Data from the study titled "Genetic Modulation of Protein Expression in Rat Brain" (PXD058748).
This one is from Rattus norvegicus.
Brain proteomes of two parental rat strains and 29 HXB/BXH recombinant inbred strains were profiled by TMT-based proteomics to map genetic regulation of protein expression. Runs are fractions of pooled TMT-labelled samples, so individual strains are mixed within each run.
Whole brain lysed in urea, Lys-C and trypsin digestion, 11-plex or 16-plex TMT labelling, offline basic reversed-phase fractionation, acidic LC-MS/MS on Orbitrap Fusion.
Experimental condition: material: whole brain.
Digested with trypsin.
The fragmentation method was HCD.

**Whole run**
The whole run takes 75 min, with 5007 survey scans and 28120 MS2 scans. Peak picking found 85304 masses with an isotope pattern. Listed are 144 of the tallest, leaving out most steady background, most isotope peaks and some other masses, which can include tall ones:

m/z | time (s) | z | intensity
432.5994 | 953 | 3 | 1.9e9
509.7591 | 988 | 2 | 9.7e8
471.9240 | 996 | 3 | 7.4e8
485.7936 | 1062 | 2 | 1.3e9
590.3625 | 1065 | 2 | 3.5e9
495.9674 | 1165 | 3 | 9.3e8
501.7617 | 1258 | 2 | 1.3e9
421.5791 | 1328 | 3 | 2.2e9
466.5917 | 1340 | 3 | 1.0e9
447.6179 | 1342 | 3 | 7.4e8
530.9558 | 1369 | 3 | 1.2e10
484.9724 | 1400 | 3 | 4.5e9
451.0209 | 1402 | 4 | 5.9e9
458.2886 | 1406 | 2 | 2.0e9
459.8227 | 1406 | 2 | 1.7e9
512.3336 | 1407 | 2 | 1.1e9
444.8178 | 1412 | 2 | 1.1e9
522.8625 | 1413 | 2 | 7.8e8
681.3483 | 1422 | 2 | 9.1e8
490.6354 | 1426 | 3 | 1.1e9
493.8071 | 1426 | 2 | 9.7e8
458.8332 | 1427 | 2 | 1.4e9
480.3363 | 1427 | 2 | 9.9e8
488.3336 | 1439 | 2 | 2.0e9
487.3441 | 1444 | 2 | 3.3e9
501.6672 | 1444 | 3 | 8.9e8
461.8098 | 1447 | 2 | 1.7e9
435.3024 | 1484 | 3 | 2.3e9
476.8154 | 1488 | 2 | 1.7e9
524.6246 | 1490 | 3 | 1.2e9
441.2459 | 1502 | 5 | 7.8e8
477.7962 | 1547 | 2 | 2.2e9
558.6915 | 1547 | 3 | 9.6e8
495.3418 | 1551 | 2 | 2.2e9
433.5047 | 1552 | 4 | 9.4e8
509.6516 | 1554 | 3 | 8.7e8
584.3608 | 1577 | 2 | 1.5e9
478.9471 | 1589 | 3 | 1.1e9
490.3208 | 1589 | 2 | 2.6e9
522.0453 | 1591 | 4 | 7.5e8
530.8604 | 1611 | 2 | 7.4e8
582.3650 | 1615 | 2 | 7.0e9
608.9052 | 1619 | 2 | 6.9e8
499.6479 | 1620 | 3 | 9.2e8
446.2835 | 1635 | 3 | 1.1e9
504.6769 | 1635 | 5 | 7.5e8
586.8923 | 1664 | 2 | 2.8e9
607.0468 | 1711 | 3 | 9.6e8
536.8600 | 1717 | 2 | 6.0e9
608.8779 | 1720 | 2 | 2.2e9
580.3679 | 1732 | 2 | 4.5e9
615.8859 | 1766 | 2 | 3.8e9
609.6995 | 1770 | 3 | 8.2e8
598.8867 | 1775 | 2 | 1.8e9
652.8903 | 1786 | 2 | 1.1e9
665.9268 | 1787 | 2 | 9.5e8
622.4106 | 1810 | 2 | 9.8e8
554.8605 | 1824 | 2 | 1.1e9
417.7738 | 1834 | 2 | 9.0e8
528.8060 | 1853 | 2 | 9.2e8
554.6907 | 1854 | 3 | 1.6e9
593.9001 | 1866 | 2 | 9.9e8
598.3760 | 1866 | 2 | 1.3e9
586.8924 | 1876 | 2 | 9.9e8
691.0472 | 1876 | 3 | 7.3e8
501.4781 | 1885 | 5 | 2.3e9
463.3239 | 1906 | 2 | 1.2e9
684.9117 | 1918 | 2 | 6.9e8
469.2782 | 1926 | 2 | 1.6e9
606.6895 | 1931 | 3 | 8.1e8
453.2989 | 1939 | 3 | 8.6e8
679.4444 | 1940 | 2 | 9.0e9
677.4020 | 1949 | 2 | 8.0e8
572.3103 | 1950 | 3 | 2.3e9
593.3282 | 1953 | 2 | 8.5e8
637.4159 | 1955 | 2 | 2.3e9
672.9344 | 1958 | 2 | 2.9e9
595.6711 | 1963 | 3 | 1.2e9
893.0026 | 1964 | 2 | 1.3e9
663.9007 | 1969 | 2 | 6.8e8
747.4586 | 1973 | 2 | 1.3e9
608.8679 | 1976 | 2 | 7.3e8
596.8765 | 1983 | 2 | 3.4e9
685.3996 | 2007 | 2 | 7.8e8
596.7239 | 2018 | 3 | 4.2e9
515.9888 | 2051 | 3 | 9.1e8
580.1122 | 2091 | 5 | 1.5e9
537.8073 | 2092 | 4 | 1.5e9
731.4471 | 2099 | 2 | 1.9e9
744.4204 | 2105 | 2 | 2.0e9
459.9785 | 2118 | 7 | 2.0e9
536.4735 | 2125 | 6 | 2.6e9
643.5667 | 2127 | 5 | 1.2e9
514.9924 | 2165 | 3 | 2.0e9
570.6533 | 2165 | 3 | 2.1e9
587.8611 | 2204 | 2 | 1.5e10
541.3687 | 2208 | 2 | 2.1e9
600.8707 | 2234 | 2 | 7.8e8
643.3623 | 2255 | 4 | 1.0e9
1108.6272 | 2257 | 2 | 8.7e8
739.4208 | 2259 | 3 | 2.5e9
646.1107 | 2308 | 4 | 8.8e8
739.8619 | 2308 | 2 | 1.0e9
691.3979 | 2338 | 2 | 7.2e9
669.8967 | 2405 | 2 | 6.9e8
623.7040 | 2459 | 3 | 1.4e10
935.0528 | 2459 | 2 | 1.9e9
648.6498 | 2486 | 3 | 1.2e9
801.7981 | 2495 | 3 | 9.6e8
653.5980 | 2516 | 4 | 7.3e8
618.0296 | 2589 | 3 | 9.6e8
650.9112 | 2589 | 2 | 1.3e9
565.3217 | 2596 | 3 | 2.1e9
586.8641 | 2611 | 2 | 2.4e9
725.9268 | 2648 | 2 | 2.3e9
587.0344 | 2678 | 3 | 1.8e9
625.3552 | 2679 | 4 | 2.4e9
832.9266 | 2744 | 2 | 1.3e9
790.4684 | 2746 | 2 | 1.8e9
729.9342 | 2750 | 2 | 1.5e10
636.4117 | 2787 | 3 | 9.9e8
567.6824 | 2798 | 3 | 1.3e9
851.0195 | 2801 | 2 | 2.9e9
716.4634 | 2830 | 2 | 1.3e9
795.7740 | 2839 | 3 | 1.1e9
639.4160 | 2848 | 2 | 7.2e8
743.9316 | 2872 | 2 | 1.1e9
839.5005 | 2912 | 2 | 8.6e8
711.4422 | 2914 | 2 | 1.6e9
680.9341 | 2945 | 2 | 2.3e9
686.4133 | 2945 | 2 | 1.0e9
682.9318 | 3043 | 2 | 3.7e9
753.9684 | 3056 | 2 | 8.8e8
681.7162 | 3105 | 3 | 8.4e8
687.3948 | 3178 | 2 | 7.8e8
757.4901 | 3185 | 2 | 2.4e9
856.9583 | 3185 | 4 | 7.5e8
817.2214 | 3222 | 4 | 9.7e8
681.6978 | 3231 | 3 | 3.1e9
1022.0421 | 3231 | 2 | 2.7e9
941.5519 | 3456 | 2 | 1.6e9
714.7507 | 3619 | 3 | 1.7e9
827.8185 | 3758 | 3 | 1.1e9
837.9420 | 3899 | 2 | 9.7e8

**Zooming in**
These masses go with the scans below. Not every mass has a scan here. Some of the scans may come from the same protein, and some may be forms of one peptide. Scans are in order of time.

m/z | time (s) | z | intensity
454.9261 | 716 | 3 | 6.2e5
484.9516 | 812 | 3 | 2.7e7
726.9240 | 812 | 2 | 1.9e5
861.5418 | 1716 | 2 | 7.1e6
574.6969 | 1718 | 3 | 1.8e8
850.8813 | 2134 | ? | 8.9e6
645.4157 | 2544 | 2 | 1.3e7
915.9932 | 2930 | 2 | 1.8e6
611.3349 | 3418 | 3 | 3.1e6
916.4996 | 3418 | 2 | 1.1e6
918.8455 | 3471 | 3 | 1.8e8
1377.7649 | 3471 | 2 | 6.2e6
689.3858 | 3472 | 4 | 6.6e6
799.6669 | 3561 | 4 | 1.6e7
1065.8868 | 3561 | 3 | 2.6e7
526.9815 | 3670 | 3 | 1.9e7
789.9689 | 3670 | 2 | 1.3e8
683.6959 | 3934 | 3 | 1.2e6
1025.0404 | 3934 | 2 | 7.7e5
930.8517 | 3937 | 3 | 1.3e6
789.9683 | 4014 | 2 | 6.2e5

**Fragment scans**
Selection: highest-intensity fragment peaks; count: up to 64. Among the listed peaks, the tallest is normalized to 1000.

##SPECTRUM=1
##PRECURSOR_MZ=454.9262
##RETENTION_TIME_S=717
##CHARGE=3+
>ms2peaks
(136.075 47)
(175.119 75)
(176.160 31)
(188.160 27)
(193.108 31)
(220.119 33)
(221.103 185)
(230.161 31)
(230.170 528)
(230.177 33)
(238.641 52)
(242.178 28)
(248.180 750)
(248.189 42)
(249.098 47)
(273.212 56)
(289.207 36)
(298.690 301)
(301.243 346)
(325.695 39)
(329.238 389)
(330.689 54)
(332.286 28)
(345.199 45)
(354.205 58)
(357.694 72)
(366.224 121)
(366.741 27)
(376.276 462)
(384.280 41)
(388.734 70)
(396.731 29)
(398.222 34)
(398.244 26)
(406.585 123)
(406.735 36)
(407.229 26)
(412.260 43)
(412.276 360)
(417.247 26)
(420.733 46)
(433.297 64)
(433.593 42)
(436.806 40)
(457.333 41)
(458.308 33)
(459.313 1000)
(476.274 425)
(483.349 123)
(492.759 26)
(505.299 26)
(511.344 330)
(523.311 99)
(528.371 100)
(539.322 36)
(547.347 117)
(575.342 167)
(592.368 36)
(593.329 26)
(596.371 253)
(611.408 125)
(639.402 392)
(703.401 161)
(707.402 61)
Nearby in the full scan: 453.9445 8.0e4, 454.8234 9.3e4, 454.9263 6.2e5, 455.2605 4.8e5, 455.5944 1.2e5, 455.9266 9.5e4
Peptide candidates:
1. (+229.16)-VM(+15.99)VQHM(+15.99)K(+229.16) [0.99]
What each peak is:
459.31,y2-CH4SO
230.17,intact tag
376.28,y1
476.27,b2
639.40,b4-CH4SO
329.24,b1
412.28,b2-CH4SO
301.24,a1
511.34,b3-CH4SO
298.69,y3-CH4SO^2
596.37,y3-CH4SO
575.34,b3
703.40,b4
547.35,a3
523.31,y2
330.69,y3^2
420.73,b5^2
433.59,p-CH4SO^3
505.30,y2-H2O

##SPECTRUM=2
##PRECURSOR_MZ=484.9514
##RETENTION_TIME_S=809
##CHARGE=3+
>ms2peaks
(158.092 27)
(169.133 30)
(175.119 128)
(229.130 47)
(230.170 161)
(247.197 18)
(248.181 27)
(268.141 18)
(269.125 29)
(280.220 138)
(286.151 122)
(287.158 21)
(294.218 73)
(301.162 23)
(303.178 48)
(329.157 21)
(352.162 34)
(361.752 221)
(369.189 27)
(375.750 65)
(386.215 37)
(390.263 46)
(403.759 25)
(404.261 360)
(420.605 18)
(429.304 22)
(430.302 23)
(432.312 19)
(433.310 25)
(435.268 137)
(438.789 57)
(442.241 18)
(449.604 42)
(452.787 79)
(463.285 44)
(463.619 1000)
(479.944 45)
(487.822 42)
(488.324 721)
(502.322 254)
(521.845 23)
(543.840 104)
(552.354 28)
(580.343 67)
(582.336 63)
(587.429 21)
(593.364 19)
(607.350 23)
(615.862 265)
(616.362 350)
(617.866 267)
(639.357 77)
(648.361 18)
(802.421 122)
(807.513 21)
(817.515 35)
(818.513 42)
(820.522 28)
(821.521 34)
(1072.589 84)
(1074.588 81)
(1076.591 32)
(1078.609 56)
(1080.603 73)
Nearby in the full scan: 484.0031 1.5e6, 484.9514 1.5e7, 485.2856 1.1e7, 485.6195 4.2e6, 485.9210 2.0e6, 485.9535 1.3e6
Peptide candidates:
1. (+229.16)-K(+229.16)YGPVM(+15.99)QR [0.99]
What each peak is:
463.62,p-CH4SO^3
404.26,b3^2
502.32,b5^2
230.17,intact tag
175.12,y1
802.42,y7-CH4SO
286.15,y2-NH3
452.79,b4^2
639.36,y6-CH4SO
294.22,b1^2
375.75,b2^2
582.34,y5-CH4SO
303.18,y2
386.22,y3-CH4SO
158.09,y1-NH3
807.51,b3
587.43,b1

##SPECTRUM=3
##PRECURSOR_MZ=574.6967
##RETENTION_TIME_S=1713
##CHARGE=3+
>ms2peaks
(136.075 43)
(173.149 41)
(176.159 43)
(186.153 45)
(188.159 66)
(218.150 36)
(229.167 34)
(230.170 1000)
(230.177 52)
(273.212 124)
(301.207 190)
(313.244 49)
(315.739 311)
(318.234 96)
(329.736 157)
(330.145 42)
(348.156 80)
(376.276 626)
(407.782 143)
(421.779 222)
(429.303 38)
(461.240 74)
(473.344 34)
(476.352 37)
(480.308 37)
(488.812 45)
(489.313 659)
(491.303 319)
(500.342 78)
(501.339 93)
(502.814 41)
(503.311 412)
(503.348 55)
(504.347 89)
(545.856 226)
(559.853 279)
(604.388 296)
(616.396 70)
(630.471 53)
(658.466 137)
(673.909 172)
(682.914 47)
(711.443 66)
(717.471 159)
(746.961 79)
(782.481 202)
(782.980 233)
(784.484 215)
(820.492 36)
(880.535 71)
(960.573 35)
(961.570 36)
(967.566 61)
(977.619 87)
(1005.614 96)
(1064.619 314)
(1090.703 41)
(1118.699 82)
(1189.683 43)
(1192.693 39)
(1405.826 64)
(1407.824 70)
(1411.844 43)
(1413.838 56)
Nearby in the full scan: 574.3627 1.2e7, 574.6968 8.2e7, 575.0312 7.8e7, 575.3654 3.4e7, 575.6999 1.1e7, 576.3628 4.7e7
Peptide candidates:
1. (+229.16)-AK(+229.16)PSYLIDK(+229.16) [0.99]
What each peak is:
230.17,intact tag
376.28,y1
503.31,b5^2
491.30,y2
1064.62,y7
604.39,y3
559.85,b6^2
421.78,b4^2
301.21,b1
673.91,b8^2
717.47,y4
329.74,b2^2
658.47,b2
273.21,a1
1005.61,b5
977.62,a5
1118.70,b6
348.16,internal PSY
461.24,internal PSYL
880.54,y5
616.40,b7^2
711.44,y8^2
967.57,y6
630.47,a2
136.08,Imm-Y
330.15,internal PSY-H2O
1090.70,a6

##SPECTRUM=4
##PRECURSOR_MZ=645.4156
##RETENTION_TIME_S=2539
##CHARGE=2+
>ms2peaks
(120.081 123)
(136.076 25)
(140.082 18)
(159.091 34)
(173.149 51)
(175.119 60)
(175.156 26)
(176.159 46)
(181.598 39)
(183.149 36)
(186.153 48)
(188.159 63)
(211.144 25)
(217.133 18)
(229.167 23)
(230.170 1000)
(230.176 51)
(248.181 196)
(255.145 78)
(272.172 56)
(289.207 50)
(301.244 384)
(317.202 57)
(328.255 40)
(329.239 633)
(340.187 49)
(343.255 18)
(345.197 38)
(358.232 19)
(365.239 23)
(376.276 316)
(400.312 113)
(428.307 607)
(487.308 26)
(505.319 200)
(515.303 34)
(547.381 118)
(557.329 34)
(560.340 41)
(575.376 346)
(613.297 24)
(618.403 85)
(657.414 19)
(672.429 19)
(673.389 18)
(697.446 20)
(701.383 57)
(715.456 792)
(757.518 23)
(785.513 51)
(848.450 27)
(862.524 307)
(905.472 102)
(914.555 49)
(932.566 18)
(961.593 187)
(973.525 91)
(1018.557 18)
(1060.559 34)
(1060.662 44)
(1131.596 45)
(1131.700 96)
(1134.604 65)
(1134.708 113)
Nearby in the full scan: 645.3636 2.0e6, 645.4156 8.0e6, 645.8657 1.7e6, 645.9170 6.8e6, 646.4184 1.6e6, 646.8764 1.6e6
Peptide candidates:
1. (+229.16)-VVFPLEK(+229.16) [0.99]
What each peak is:
230.17,intact tag
715.46,y4
329.24,b1
428.31,b2
301.24,a1
575.38,b3
376.28,y1
862.52,y5
505.32,y2
961.59,y6
120.08,Imm-F
547.38,a3
400.31,a2
618.40,y3
785.51,b5
914.56,b6
340.19,internal PLE
183.15,internal PL-CO
487.31,y2-H2O
211.14,internal PL
757.52,a5
697.45,y4-H2O
358.23,y4^2
672.43,b4

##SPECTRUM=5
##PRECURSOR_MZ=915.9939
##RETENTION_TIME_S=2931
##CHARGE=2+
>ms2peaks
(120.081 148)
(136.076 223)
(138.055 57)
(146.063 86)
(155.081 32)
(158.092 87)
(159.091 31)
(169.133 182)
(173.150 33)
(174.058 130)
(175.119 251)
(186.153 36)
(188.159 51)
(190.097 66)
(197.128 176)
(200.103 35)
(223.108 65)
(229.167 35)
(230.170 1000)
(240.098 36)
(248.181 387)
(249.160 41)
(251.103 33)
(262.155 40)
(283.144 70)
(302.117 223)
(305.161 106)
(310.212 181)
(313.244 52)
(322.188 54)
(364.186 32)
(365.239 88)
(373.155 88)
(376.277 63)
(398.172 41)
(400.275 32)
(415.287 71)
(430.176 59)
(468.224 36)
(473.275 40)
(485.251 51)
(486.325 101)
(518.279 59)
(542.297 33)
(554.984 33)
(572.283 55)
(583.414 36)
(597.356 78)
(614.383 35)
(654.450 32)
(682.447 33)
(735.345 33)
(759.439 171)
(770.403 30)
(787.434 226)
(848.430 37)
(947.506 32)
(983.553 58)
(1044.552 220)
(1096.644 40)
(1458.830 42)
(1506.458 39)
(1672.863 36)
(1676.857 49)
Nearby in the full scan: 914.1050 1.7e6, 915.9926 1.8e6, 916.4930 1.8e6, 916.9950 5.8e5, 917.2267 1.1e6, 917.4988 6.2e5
Peptide candidates:
1. (+42.01)-MQAGK(+229.16)PVLYSYFR [0.99]
What each peak is:
230.17,intact tag
175.12,y1
787.43,b5
136.08,Imm-Y
302.12,b2
1044.55,y8
310.21,internal PVL
759.44,a5
120.08,Imm-F
174.06,b1
305.16,y2-NH3
486.33,internal AGK(+229.16)
373.16,b3
158.09,y1-NH3
146.06,a1
430.18,b4
983.55,b7
572.28,y4
322.19,y2
485.25,y3
1458.83,y10
398.17,internal SYF
473.28,internal PVLY
1096.64,b8
848.43,y6
468.22,y3-NH3
614.38,internal QAGK(+229.16)
735.35,y5
364.19,internal LYS
947.51,y7
770.40,b5-NH3

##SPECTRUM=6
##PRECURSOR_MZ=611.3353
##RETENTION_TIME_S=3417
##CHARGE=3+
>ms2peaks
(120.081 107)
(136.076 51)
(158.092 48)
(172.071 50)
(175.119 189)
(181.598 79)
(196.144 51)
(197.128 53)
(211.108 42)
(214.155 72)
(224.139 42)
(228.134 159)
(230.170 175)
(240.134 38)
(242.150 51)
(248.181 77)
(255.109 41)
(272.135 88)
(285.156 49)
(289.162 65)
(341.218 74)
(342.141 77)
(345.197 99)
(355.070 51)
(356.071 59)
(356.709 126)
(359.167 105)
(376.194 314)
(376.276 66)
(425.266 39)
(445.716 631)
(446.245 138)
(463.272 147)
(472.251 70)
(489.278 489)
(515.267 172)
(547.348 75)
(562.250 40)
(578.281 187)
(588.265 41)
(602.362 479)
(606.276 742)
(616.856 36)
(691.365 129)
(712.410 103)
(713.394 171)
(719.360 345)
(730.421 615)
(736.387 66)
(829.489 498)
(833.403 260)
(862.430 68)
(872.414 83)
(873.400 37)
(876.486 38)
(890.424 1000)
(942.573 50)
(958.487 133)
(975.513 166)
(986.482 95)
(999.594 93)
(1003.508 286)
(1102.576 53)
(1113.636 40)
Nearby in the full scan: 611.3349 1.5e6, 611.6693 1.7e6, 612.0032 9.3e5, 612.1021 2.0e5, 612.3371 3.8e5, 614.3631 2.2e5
Peptide candidates:
1. (+229.16)-DTC(+57.02)LNGLVQLLSNR [0.99]
What each peak is:
890.42,b6
606.28,b3
730.42,y6
829.49,y7
489.28,y4
602.36,y5
719.36,b4
376.19,y3
1003.51,b7
833.40,b5
175.12,y1
578.28,a3
230.17,intact tag
713.39,y6-NH3
975.51,a7
228.13,internal LN
463.27,y8-NH3^2
446.25,b2
691.37,a4
356.71,y6-H2O^2
359.17,y3-NH3
712.41,y6-H2O
345.20,b1
986.48,b7-NH3
999.59,y9
272.14,y2-NH3
872.41,b6-H2O
341.22,internal LVQ
214.16,internal QL-CO
472.25,y4-NH3
862.43,a6
289.16,y2
1102.58,b8
242.15,internal QL
942.57,y8
172.07,internal NG
285.16,internal LNG
158.09,y1-NH3
588.27,b3-H2O
1113.64,y10
873.40,b6-NH3

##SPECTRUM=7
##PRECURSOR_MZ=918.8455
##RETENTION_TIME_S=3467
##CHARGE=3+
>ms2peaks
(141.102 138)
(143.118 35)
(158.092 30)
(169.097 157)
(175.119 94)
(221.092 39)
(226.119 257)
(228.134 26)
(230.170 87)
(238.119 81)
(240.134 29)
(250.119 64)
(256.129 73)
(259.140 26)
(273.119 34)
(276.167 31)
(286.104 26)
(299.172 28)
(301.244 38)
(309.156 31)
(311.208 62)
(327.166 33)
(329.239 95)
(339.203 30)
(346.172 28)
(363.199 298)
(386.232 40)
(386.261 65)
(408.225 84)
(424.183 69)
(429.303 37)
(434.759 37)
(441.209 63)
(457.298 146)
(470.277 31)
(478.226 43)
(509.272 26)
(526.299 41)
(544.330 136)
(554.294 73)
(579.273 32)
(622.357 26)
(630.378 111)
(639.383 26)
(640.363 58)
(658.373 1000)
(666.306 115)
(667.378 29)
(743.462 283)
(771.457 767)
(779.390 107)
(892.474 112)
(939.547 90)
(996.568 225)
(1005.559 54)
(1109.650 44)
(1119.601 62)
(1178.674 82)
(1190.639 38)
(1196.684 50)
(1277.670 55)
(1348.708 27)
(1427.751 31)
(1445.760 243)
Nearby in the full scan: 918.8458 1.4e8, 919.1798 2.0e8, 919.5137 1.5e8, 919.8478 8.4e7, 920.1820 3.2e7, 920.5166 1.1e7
Peptide candidates:
1. (+229.16)-VGASNLPAGISLPASANLLLSTDSTR [0.99]
What each peak is:
658.37,b5
771.46,b6
363.20,y3
743.46,a6
226.12,internal PAG
1445.76,y14
996.57,b9
169.10,internal PA
457.30,b3
141.10,internal PA-CO
544.33,b4
666.31,y6
892.47,y8
630.38,a5
779.39,y7
329.24,b1
175.12,y1
939.55,b8
230.17,intact tag
1178.67,b11-H2O
238.12,internal PAS-H2O
554.29,internal PASANL
256.13,internal PAS
386.26,b2
441.21,internal PASAN
1119.60,y10
640.36,b5-H2O
1277.67,y12
1005.56,y9
1196.68,b11
1109.65,b10
478.23,y4
301.24,a1
1190.64,y11
429.30,a3
273.12,internal ASN
327.17,internal PASA
579.27,y5
276.17,y2
1427.75,y14-H2O
339.20,internal LPAG
158.09,y1-NH3
299.17,internal ANL
346.17,y3-NH3
1348.71,y13
228.13,internal NL
259.14,y2-NH3

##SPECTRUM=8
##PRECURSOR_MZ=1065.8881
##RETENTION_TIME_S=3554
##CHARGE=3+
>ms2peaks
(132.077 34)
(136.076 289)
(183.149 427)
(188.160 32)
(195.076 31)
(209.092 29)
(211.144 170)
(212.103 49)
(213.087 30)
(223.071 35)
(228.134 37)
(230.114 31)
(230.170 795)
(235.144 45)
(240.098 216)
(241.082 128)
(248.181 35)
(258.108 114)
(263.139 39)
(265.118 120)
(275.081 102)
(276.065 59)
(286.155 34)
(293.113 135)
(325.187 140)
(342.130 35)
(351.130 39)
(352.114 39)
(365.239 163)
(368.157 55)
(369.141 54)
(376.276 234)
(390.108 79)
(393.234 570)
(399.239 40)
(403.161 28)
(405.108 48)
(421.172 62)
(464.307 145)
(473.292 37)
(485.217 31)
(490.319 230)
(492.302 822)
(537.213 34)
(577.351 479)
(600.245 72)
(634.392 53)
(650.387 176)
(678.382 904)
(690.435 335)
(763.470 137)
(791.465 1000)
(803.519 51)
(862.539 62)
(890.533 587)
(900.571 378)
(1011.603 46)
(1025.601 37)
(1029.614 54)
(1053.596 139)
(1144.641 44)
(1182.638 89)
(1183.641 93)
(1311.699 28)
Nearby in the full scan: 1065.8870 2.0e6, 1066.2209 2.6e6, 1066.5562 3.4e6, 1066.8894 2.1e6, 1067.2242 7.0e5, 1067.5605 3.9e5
Peptide candidates:
1. (+229.16)-YVWLVYEQEQPLNC(+57.02)DEPILSNK(+229.16) [0.99]
What each peak is:
791.47,b4
678.38,b3
492.30,b2
230.17,intact tag
890.53,b5
393.23,b1
577.35,y3
183.15,internal PL-CO
900.57,y6
690.44,y4
136.08,Imm-Y
376.28,y1
490.32,y2
240.10,internal EQ-H2O
650.39,a3
211.14,internal PL
365.24,a1
464.31,a2
325.19,internal PLN
1053.60,b6
763.47,a4
293.11,internal YE
265.12,internal YE-CO
258.11,internal EQ
275.08,internal NC(+57.02)
1183.64,b7 iso1
1182.64,b7
390.11,internal NC(+57.02)D
600.25,internal PLNC(+57.02)D
421.17,internal YEQ
862.54,a5
276.07,internal C(+57.02)D
1029.61,y7
803.52,y5
405.11,internal C(+57.02)DE
1011.60,y7-H2O
235.14,internal VY-CO
1144.64,y8
399.24,internal VWL
263.14,internal VY
1025.60,a6
473.29,y2-NH3
228.13,internal LN
342.13,internal DEP
286.16,internal VW
485.22,internal PLNC(+57.02)
230.11,internal EQ-CO
403.16,internal YEQ-H2O

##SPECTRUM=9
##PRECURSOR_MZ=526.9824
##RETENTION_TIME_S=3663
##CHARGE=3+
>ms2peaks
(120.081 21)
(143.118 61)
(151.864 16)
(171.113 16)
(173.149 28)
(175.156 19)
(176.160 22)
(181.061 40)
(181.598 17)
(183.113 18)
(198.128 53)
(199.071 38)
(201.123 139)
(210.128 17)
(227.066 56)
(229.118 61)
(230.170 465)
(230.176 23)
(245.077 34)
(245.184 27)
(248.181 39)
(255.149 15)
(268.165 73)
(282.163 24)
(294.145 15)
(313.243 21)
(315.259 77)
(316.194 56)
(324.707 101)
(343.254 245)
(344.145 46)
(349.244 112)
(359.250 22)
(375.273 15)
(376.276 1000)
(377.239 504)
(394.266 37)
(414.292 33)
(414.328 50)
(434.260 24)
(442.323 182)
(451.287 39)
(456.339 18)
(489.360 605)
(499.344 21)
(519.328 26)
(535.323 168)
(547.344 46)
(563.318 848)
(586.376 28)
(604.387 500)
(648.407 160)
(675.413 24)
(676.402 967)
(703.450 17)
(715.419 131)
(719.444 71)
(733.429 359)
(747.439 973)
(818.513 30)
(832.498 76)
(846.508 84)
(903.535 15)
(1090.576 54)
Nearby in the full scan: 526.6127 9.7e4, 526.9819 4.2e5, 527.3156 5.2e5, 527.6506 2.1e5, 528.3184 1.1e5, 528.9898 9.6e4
Peptide candidates:
1. (+229.16)-FWLAVEDLK(+229.16) [0.99]
What each peak is:
376.28,y1
747.44,b4
676.40,b3
563.32,b2
489.36,y2
377.24,b1
604.39,y3
230.17,intact tag
733.43,y4
535.32,a2
648.41,a3
201.12,internal VE-CO
715.42,y4-H2O
349.24,a1
846.51,b5
832.50,y5
719.44,a4
143.12,internal AV-CO
229.12,internal VE
227.07,internal ED-H2O
1090.58,b7
344.15,internal VED
245.08,internal ED
818.51,a5
586.38,y3-H2O
245.18,y2^2
359.25,y1-NH3
120.08,Imm-F
171.11,internal AV
903.54,y6

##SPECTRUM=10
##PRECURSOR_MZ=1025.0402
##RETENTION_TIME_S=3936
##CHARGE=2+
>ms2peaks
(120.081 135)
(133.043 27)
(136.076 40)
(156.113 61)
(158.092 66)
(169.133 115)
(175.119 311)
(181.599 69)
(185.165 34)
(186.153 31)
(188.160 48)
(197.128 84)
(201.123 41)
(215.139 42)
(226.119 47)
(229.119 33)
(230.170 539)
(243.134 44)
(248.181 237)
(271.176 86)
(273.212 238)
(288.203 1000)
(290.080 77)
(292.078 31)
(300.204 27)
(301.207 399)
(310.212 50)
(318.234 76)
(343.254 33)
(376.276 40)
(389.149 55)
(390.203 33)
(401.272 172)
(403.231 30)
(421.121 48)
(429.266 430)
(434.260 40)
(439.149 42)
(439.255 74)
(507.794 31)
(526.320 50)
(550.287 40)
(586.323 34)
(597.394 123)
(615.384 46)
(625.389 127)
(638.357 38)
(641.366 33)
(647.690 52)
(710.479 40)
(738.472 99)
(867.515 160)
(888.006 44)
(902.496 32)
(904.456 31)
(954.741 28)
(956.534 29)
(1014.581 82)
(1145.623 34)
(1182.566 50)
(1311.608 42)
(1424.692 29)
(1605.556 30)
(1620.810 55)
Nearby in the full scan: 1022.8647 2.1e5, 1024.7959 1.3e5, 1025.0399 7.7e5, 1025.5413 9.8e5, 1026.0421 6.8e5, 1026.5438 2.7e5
Peptide candidates:
1. (+229.16)-AQPVIEFMC(+57.02)EVLDIR [0.99]
What each peak is:
288.20,y2
230.17,intact tag
429.27,b2
301.21,b1
175.12,y1
273.21,a1
401.27,a2
867.52,b6
120.08,Imm-F
625.39,b4
597.39,a4
169.13,internal PV-CO
738.47,b5
271.18,y2-NH3
197.13,internal PV
1014.58,b7
290.08,internal C(+57.02)E
439.26,internal PVIE
158.09,y1-NH3
1620.81,y13
389.15,internal C(+57.02)EV
310.21,internal PVI
1182.57,y9
526.32,b3
421.12,internal MC(+57.02)E
226.12,internal QP
615.38,y5
243.13,internal IE
215.14,internal IE-CO
439.15,internal FMC(+57.02)
1311.61,y10
201.12,internal EV-CO
710.48,a5
1145.62,b8
586.32,internal PVIEF
229.12,internal EV
390.20,internal IEF
904.46,y7
292.08,internal MC(+57.02)
403.23,y3
1424.69,y11
133.04,Imm-C(cam)

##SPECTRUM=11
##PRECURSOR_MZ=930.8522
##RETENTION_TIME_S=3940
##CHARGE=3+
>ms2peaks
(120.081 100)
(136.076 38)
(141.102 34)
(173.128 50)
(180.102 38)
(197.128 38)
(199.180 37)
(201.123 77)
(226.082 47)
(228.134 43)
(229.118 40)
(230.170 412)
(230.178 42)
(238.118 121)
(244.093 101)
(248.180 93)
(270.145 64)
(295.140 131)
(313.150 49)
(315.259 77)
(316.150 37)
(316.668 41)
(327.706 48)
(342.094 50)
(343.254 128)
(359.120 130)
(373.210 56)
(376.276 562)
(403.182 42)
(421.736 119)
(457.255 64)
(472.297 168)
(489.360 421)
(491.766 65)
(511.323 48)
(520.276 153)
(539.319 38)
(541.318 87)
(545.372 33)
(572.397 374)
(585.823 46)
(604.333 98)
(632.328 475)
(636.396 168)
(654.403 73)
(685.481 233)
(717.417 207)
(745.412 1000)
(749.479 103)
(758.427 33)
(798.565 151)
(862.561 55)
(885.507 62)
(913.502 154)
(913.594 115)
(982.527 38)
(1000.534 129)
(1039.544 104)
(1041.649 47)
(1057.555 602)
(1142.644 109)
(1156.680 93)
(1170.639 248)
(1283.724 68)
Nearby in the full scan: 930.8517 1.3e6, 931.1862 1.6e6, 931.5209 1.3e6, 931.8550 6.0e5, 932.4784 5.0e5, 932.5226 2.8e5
Peptide candidates:
1. (+229.16)-IEC(+57.02)LPASGLLSSLDQDLLM(+15.99)LK(+229.16) [0.99]
What each peak is:
745.41,b4
1057.56,b8
376.28,y1
632.33,b3
489.36,y2
230.17,intact tag
572.40,y3-CH4SO
1170.64,b9
685.48,y4-CH4SO
717.42,a4
472.30,b2
636.40,y3
913.50,b6
798.57,y5-CH4SO
359.12,internal DQD
1000.53,b7
343.25,b1
913.59,y6-CH4SO
1142.64,a9
1039.54,b8-H2O
749.48,y4
244.09,internal DQ
604.33,a3
1156.68,y8-CH4SO
315.26,a1
201.12,internal LS
1283.72,b10
885.51,a6
862.56,y5
173.13,internal LS-CO
313.15,internal PASG
1041.65,y7-CH4SO
403.18,internal SSLD
229.12,internal LD
982.53,b7-H2O
539.32,internal PASGLL
316.15,internal SLD

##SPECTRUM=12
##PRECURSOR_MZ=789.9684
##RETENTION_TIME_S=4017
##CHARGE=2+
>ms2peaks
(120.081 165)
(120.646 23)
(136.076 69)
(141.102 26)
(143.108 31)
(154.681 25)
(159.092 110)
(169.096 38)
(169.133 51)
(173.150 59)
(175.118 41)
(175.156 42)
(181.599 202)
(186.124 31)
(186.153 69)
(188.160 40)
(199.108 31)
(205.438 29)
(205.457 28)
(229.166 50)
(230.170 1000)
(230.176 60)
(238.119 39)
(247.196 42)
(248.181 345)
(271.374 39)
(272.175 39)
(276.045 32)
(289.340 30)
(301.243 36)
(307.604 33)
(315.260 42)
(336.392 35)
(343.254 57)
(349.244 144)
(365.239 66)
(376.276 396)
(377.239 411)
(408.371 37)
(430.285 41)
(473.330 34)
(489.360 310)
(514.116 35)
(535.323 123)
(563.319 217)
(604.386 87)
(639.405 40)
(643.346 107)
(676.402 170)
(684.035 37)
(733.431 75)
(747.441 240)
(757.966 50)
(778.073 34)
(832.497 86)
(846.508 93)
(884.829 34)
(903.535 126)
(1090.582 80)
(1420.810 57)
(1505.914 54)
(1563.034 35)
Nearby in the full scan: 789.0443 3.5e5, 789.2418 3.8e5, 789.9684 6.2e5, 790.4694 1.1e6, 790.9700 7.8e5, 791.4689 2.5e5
Same neutral mass as scan 9, in a different charge state, but 6 min later. Shared peaks include scan 9's b5, b7, y1, y2, y3, y4, y5 and y6.
Peptide candidates:
1. (+229.16)-FWLAVEDLK(+229.16) [0.99]
What each peak is:
230.17,intact tag
377.24,b1
376.28,y1
489.36,y2
747.44,b4
563.32,b2
676.40,b3
120.08,Imm-F
349.24,a1
903.54,y6
535.32,a2
159.09,Imm-W
846.51,b5
604.39,y3
832.50,y5
1090.58,b7
733.43,y4

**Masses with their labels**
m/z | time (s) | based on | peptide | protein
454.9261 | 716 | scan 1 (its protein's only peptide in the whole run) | (+229.16)-VM(+15.99)VQHM(+15.99)K(+229.16) | Plcl2 (rests on one peptide)
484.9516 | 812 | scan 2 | (+229.16)-K(+229.16)YGPVM(+15.99)QR | Nckap1
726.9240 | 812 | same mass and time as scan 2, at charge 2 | (+229.16)-K(+229.16)YGPVM(+15.99)QR | Nckap1
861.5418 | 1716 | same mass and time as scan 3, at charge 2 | (+229.16)-AK(+229.16)PSYLIDK(+229.16) | Nckap1
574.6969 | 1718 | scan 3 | (+229.16)-AK(+229.16)PSYLIDK(+229.16) | Nckap1
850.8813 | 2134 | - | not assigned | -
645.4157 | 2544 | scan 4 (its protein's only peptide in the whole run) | (+229.16)-VVFPLEK(+229.16) | Dkc1 (rests on one peptide)
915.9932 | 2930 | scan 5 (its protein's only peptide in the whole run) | (+42.01)-MQAGK(+229.16)PVLYSYFR | Gstz1 (rests on one peptide)
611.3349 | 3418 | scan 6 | (+229.16)-DTC(+57.02)LNGLVQLLSNR | Ap3b2
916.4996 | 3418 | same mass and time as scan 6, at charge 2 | (+229.16)-DTC(+57.02)LNGLVQLLSNR | Ap3b2
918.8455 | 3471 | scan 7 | (+229.16)-VGASNLPAGISLPASANLLLSTDSTR | Slc3a2
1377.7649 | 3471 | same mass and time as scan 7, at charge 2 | (+229.16)-VGASNLPAGISLPASANLLLSTDSTR | Slc3a2
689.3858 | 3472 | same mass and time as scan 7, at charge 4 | (+229.16)-VGASNLPAGISLPASANLLLSTDSTR | Slc3a2
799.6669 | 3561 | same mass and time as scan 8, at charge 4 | (+229.16)-YVWLVYEQEQPLNC(+57.02)DEPILSNK(+229.16) | Pebp1
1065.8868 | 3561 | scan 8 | (+229.16)-YVWLVYEQEQPLNC(+57.02)DEPILSNK(+229.16) | Pebp1
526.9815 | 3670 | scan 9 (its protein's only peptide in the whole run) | (+229.16)-FWLAVEDLK(+229.16) | Rgs7 (rests on one peptide)
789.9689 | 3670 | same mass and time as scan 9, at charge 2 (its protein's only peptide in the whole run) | (+229.16)-FWLAVEDLK(+229.16) | Rgs7 (rests on one peptide)
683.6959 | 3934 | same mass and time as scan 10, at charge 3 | (+229.16)-AQPVIEFMC(+57.02)EVLDIR | Ago1
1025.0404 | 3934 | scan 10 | (+229.16)-AQPVIEFMC(+57.02)EVLDIR | Ago1
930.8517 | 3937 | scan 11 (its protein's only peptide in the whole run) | (+229.16)-IEC(+57.02)LPASGLLSSLDQDLLM(+15.99)LK(+229.16) | Osbpl11 (rests on one peptide)
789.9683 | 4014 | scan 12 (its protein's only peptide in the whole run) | (+229.16)-FWLAVEDLK(+229.16) | Rgs7 (rests on one peptide)

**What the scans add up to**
- Scans 2 and 3: 2 peptides of Nck-associated protein 1 (Nckap1, P55161). These scans cover residues 43-51 and 421-428 of its 1128 residues.